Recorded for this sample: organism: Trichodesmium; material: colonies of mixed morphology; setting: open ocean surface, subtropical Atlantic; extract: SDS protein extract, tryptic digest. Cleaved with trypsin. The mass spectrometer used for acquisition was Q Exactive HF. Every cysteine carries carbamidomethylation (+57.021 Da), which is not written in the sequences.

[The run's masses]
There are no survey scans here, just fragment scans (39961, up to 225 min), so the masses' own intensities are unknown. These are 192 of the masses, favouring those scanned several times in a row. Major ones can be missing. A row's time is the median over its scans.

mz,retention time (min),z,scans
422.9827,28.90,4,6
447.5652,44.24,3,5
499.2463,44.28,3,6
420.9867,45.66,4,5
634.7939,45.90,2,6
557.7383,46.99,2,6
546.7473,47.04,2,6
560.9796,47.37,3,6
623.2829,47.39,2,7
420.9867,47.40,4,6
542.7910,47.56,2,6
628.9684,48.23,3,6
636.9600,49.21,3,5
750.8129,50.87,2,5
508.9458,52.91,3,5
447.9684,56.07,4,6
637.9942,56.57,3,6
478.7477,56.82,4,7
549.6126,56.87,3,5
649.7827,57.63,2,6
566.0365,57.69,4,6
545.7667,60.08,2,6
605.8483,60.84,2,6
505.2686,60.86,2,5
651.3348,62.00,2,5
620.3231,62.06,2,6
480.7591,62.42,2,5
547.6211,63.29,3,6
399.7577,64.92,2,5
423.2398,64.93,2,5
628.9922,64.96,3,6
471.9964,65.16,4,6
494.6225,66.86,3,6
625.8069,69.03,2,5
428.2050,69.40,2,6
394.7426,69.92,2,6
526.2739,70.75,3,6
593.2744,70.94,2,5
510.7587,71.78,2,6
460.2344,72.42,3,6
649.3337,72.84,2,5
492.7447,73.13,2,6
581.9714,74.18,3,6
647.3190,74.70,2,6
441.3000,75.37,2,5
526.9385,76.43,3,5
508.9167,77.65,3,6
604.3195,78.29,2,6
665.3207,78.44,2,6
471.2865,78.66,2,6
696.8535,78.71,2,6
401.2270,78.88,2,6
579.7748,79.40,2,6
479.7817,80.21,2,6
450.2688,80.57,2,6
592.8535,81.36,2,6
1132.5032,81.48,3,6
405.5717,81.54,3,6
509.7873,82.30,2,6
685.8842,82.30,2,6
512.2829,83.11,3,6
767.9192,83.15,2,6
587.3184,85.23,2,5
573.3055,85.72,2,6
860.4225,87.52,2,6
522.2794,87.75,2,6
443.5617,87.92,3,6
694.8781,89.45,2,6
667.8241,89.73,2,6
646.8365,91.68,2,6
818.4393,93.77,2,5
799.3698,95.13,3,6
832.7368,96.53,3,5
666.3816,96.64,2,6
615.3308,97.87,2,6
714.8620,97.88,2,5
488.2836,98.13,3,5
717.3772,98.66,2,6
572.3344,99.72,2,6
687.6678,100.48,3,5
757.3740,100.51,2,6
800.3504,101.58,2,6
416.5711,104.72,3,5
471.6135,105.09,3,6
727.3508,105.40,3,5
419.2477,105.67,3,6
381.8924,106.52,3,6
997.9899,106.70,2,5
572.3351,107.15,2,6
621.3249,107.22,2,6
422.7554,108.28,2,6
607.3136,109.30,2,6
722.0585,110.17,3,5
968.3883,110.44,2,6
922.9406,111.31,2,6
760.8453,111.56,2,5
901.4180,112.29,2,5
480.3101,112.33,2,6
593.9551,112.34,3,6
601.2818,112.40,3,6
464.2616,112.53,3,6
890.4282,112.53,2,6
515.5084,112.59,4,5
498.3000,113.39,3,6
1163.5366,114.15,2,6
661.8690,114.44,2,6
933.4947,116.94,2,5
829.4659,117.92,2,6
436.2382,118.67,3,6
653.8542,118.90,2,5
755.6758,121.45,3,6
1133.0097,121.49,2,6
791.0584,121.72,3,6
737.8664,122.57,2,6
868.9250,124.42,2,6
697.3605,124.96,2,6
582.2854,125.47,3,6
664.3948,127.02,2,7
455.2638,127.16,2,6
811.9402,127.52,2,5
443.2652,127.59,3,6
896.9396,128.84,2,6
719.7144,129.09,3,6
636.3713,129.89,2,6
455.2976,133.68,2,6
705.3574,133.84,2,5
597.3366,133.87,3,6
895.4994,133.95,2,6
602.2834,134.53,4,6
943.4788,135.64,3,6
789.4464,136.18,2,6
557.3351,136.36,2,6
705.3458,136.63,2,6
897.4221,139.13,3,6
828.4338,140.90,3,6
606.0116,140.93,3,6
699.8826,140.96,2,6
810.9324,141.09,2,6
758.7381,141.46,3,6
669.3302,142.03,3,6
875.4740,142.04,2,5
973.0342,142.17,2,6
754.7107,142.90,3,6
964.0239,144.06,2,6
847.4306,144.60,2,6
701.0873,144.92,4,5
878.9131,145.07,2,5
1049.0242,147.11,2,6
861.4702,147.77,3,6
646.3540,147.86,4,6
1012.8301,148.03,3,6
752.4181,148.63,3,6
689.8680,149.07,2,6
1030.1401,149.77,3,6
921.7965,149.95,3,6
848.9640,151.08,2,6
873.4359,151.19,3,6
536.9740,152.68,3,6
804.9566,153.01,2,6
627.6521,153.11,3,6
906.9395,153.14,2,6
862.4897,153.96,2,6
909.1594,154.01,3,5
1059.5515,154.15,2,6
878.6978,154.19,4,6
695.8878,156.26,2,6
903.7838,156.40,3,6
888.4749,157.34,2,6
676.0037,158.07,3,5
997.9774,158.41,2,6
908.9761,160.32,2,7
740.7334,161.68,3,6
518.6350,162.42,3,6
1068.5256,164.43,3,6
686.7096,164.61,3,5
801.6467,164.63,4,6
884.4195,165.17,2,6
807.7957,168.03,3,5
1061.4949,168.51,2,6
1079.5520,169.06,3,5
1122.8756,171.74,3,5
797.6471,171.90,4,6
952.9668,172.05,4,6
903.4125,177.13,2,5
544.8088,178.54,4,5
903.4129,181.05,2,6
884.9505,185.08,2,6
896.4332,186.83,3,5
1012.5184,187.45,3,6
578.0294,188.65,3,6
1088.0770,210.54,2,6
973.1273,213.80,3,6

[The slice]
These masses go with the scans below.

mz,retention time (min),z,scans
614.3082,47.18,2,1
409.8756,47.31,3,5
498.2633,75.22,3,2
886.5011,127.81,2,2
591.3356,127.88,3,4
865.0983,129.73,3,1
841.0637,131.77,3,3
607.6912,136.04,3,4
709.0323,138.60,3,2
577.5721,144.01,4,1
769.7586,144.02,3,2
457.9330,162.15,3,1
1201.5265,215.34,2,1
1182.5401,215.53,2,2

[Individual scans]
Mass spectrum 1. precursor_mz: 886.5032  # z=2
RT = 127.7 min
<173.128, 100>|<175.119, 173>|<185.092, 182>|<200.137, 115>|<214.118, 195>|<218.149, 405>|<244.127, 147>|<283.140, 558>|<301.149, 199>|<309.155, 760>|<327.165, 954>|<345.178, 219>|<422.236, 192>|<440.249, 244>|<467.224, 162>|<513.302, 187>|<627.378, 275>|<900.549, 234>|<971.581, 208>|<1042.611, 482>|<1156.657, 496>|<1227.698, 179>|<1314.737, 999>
Rank 1: AATTISANAAGIVKDAVAK - 99%
Peak assignments:
200.137  y2-H2O
218.149  y2
244.127  b3
327.165  b4-H2O
345.178  b4
440.249  b5-H2O
513.302  y11-NH3 2+
900.549  y9
971.581  y10
1042.611  y11
1156.657  y12
1227.698  y13
1314.737  y14

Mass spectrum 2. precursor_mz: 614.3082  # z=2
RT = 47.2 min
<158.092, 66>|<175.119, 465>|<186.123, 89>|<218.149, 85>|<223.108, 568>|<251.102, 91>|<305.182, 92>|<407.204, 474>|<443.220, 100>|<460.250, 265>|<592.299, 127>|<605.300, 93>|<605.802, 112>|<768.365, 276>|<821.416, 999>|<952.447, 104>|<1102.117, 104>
Rank 1: SYRPYTPSTR - 98%
Peak assignments:
158.092  y1-NH3
175.119  y1
223.108  a2
251.102  b2
407.204  b3
443.220  y4-NH3
460.250  y4
605.300  precursor-H2O 2+
605.802  precursor-NH3 2+
768.365  b6
821.416  y7
952.447  b8

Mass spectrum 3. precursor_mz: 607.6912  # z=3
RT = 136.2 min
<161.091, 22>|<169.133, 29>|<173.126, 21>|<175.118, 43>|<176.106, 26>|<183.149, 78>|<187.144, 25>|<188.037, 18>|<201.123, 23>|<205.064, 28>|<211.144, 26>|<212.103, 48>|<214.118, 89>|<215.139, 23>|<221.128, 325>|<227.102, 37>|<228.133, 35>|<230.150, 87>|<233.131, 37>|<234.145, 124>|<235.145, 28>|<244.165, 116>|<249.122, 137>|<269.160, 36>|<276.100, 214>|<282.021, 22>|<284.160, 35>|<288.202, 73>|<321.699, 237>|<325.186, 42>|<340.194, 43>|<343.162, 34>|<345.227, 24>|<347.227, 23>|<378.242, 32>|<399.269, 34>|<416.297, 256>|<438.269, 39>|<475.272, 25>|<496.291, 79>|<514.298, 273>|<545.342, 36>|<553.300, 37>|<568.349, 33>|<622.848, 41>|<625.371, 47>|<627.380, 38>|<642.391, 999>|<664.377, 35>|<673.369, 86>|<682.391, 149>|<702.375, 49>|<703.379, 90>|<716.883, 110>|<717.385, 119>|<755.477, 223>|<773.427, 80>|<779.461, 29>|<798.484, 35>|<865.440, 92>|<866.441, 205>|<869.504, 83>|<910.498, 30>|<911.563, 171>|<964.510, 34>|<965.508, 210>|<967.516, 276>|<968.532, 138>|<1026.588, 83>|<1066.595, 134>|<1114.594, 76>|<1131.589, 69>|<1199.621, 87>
Rank 1: unassigned

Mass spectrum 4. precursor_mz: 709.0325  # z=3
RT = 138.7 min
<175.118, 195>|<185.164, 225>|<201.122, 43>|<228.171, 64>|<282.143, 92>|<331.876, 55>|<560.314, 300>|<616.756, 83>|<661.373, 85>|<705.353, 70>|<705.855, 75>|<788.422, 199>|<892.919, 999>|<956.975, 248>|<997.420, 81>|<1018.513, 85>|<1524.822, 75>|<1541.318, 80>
Rank 1: IVKPYDGSQVLDLDSINAR and a sodium ion in place of a proton (+21.982 Da), position not fixed by the fragments - 40% / something else - 60%
Peak assignments:
175.118  y1
185.164  a2
201.122  int. SI
228.171  int. VK
560.314  y5
705.353  y13 2+
705.855  y13 2+ M+1
788.422  y7
892.919  y16 2+
956.975  y17 2+

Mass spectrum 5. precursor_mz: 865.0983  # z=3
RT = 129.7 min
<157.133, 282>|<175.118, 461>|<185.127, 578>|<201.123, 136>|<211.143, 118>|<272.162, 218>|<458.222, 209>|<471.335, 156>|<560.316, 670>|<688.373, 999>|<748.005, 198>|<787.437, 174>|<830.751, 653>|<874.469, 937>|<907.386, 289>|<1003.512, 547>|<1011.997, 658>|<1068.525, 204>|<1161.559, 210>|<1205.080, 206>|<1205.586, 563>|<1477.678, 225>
Rank 1: IASADLGGRYPSSSDLESVQGSLQR - 90%
Peak assignments:
157.133  a2
175.118  y1
185.127  b2
201.123  int. SL
272.162  b3
458.222  b5
560.316  y5
688.373  y6
787.437  y7
874.469  y8
1003.512  y9
1011.997  y19 2+
1068.525  y20 2+
1161.559  y22 2+
1205.080  y23 2+
1205.586  y23 2+ M+1
1477.678  b15

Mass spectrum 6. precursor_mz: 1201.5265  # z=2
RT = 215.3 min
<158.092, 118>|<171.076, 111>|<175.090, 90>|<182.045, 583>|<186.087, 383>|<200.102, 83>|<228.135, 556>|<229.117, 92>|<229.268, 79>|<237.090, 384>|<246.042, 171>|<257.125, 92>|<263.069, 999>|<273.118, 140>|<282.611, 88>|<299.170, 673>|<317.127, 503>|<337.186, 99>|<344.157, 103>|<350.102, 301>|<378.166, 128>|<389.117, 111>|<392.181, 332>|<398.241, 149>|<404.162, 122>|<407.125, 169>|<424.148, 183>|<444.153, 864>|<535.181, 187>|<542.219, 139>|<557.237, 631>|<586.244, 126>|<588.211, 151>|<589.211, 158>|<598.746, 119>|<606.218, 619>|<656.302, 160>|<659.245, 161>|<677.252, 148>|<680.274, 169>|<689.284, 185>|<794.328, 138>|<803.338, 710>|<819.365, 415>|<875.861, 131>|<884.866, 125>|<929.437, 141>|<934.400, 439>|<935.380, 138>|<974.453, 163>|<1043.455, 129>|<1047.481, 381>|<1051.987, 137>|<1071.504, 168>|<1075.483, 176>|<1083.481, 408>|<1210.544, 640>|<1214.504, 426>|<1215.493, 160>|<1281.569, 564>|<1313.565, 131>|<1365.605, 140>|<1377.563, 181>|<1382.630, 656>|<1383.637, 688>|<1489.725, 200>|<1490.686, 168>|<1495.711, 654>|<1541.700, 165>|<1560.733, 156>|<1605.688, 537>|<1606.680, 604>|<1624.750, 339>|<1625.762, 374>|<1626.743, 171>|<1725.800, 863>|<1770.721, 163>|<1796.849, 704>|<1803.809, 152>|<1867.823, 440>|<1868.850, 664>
Rank 1: unidentified

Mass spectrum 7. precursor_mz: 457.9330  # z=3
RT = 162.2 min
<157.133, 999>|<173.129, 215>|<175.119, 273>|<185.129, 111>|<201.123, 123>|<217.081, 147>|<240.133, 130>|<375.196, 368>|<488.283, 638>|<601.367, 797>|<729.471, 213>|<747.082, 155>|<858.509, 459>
Rank 1: ALESLEKLLAER - 99%
Peak assignments:
157.133  a2
173.129  int. SL-CO
175.119  y1
185.129  b2
201.123  int. SL
217.081  int. ES
375.196  y3
488.283  y4
601.367  y5
858.509  y7

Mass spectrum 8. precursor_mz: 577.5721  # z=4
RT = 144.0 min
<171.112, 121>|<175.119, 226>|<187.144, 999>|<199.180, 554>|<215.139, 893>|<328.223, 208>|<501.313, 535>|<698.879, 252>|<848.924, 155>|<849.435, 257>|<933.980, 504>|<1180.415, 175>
Rank 1: TLLIGLGENPDREGLLDTPKR - 90%
Peak assignments:
171.112  int. IG
175.119  y1
187.144  a2
215.139  b2
328.223  b3
501.313  y4
698.879  y12 2+
933.980  y17 2+

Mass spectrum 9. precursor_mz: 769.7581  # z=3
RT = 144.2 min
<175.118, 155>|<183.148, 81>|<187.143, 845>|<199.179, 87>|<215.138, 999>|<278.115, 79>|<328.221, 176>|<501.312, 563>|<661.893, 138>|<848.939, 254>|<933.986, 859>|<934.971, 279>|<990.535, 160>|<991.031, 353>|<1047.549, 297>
Same neutral mass as scan 8, in a different charge state and at about the same time. Recurring here: that scan's b2, b3, y1, y4 and y17 2+.
Rank 1: TLLIGLGENPDREGLLDTPKR - 90%
Peak assignments:
175.118  y1
187.143  a2
215.138  b2
328.221  b3
501.312  y4
848.939  y15 2+
933.986  y17 2+
990.535  y18 2+
991.031  y18 2+ M+1

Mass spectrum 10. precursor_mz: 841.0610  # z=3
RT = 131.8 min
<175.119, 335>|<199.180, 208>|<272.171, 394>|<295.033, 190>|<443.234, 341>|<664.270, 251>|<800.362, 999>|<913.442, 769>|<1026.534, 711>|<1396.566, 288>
Rank 1: DSGM[Oxidation]SIRFDDNAAVIINQDGNPR - 90%
Peak assignments:
175.119  y1
272.171  y2
443.234  y4
800.362  y7
913.442  y8
1026.534  y9
1396.566  b13

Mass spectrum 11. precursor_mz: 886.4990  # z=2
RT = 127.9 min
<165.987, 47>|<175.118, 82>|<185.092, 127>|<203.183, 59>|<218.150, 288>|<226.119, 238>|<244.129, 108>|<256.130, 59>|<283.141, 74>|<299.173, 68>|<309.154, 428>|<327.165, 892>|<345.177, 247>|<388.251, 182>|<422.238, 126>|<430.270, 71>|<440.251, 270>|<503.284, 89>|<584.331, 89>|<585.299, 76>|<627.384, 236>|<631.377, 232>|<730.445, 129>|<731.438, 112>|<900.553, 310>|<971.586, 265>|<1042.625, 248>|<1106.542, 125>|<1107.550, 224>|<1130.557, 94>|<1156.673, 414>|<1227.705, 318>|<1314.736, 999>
Same precursor as scan 1 and at about the same time. Recurring here: that scan's b4, y2, y9, y10, y11, y12, y13 and y14.
Rank 1: AATTISANAAGIVKDAVAK - 99%
Peak assignments:
218.150  y2
226.119  b3-H2O
244.129  b3
327.165  b4-H2O
345.177  b4
388.251  y4
440.251  b5-H2O
503.284  y5
631.377  y6
730.445  y7
900.553  y9
971.586  y10
1042.625  y11
1156.673  y12
1227.705  y13
1314.736  y14

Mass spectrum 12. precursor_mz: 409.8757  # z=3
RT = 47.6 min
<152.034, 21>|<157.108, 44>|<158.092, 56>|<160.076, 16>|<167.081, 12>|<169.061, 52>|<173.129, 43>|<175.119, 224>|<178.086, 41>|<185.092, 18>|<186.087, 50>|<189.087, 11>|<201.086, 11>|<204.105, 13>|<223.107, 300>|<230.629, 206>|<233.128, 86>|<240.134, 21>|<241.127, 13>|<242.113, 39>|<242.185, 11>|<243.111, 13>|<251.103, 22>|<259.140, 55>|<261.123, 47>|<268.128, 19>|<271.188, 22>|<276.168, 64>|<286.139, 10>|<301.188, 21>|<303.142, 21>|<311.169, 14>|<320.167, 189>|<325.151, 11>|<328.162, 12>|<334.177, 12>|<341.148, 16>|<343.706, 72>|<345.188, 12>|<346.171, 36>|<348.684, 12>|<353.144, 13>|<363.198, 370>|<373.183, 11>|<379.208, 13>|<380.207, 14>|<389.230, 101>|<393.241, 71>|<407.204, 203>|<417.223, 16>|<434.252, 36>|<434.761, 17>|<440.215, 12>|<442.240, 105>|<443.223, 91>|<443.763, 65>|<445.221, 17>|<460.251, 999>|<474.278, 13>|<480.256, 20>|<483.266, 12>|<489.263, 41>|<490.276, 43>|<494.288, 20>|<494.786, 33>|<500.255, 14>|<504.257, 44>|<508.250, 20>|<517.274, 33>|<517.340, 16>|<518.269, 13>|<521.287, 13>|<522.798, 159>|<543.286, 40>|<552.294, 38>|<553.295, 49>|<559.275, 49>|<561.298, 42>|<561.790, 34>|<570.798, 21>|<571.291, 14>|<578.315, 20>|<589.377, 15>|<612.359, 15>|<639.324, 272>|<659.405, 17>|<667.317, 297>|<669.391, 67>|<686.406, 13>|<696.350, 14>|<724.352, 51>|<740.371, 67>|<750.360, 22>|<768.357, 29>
The same neutral mass as scan 2, at another charge and at about the same time. The peaks in common include that scan's b2, b3, y1 and y4.
Rank 1: SYRPYTPSTR - 99%
Peak assignments:
157.108  y1-H2O
158.092  y1-NH3
167.081  int. PS-H2O
175.119  y1
185.092  int. PS
189.087  int. ST
204.105  b3 2+
223.107  a2
230.629  y4 2+
233.128  int. PY-CO
251.103  b2
259.140  y2-NH3
261.123  int. PY
268.128  int. TPS-H2O
276.168  y2
286.139  int. TPS
345.188  y3-H2O
346.171  y3-NH3
363.198  y3
379.208  a3
407.204  b3
417.223  int. YRP
442.240  y4-H2O
443.223  y4-NH3
460.251  y4
480.256  y8-H2O 2+
489.263  y8 2+
504.257  b4
518.269  int. RPYT
543.286  y5-H2O
561.298  y5
561.790  y9-H2O 2+
570.798  y9 2+
639.324  a5
667.317  b5
750.360  b6-H2O

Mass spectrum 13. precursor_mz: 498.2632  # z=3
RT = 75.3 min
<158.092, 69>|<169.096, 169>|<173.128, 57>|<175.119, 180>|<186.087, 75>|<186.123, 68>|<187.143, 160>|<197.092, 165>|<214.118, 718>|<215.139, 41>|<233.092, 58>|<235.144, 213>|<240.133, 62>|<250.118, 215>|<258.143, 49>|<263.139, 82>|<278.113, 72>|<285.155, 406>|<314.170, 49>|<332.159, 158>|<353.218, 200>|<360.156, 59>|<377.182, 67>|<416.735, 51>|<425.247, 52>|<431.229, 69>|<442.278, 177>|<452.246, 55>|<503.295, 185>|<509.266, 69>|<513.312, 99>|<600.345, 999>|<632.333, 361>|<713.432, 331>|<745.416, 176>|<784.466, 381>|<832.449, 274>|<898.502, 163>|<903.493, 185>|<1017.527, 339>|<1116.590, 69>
Rank 1: VNYVNASIEAKER - 99%
Peak assignments:
158.092  y1-NH3
175.119  y1
186.087  int. NA
186.123  a2
197.092  b2-NH3
214.118  b2
235.144  int. YV-CO
240.133  int. KE-H2O
250.118  int. NY-CO
258.143  int. KE
263.139  int. YV
278.113  int. NY
285.155  int. VNA
314.170  int. IEA
360.156  b3-NH3
377.182  b3
416.735  y7 2+
452.246  y8 2+
503.295  y4
509.266  y9 2+
632.333  y5
745.416  y6
832.449  y7
903.493  y8
1017.527  y9
1116.590  y10

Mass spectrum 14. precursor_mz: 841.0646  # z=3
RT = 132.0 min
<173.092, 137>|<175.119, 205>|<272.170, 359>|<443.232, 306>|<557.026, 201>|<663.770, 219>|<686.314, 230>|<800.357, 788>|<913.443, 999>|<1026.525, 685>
The same precursor as scan 10 and at about the same time. Recurring here: that scan's y1, y2, y4, y7, y8 and y9.
Rank 1: DSGM[Oxidation]SIRFDDNAAVIINQDGNPR - 90%
Peak assignments:
175.119  y1
272.170  y2
443.232  y4
686.314  y6
800.357  y7
913.443  y8
1026.525  y9

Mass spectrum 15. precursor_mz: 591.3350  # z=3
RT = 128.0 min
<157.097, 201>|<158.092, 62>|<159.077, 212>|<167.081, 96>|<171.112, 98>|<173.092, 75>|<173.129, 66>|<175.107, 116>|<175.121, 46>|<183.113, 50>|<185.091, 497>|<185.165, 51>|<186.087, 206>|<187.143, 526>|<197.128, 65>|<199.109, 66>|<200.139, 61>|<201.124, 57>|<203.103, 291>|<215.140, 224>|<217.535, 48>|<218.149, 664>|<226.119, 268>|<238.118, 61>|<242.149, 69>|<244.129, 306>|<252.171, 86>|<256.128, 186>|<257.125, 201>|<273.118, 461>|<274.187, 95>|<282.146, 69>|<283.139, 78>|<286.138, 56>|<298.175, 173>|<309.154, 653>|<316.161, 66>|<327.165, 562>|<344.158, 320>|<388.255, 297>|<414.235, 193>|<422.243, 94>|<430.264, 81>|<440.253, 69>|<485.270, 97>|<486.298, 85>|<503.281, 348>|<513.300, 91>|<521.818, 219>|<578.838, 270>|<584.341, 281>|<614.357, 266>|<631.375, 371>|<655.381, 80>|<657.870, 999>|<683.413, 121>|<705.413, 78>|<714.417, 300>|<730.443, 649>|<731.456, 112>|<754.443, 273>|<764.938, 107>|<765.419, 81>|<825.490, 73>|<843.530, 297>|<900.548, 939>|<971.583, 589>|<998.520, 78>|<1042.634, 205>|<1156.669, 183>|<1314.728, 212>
The same neutral mass as scan 11, in a different charge state and at about the same time. The peaks in common include scan 11's y5, y6, y7, y9, y10, y11, y12 and y14.
Rank 1: AATTISANAAGIVKDAVAK - 99%
Peak assignments:
158.092  int. AN-CO
159.077  int. SA
171.112  int. GI
173.092  int. AT
175.107  int. TT-CO
185.091  int. TT-H2O
186.087  int. AN
187.143  int. TI-CO
197.128  int. TI-H2O
200.139  y2-H2O
201.124  y2-NH3
203.103  int. TT
215.140  int. TI
218.149  y2
226.119  b3-H2O
242.149  int. AGI
244.129  b3
257.125  int. ANA
273.118  int. SAN
286.138  int. DAV
327.165  b4-H2O
344.158  int. SANA
388.255  y4
414.235  int. VKDA
440.253  b5-H2O
485.270  y5-H2O
486.298  y10 2+
503.281  y5
513.300  y11-NH3 2+
521.818  y11 2+
578.838  y12 2+
614.357  y13 2+
631.375  y6
657.870  y14 2+
705.413  y15-H2O 2+
714.417  y15 2+
730.443  y7
764.938  y16 2+
843.530  y8
900.548  y9
971.583  y10
1042.634  y11
1156.669  y12
1314.728  y14

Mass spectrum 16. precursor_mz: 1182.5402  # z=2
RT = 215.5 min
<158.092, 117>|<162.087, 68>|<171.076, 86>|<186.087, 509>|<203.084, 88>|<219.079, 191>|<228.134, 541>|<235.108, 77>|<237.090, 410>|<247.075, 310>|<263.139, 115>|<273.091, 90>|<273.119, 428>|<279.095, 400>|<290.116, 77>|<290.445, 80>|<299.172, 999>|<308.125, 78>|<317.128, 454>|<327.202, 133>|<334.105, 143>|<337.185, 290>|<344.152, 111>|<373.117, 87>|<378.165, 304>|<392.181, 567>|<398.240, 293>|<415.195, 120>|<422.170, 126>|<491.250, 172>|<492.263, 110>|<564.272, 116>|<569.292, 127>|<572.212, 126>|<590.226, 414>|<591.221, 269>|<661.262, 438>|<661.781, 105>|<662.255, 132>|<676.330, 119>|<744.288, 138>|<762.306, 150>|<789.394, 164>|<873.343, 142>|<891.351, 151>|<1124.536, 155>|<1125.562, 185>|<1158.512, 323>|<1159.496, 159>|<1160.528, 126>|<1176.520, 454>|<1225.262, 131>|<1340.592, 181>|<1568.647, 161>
Rank 1: DMSGQAATELTAYLDYVINAMS - 90%
Peak assignments:
219.079  a2
237.090  y2
247.075  b2
273.119  int. SGQ
290.116  y3-H2O
299.172  int. INA
308.125  y3
317.128  int. NAM
327.202  int. VIN
334.105  b3
373.117  b4-H2O
378.165  int. DYV
392.181  int. YLD
398.240  int. VINA
422.170  y4
491.250  int. LDYV
572.212  b6-H2O
590.226  b6
661.262  b7
744.288  b8-H2O
762.306  b8
873.343  b9-H2O
891.351  b9
1158.512  b12-H2O
1159.496  b12-NH3
1176.520  b12

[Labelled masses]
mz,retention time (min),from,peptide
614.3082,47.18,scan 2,SYRPYTPSTR
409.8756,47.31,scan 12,SYRPYTPSTR
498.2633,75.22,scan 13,VNYVNASIEAKER
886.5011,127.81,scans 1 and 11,AATTISANAAGIVKDAVAK
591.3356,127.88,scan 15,AATTISANAAGIVKDAVAK
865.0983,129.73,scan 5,IASADLGGRYPSSSDLESVQGSLQR
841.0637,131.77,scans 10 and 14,DSGM[Oxidation]SIRFDDNAAVIINQDGNPR
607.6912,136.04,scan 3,unknown
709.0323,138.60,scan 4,IVKPYDGSQVLDLDSINAR with a sodium ion in place of a proton (+21.982 Da) (unlocalised) (only a guess)
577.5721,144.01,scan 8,TLLIGLGENPDREGLLDTPKR
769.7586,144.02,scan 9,TLLIGLGENPDREGLLDTPKR
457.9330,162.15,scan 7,ALESLEKLLAER
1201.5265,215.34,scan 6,unknown
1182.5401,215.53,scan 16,DMSGQAATELTAYLDYVINAMS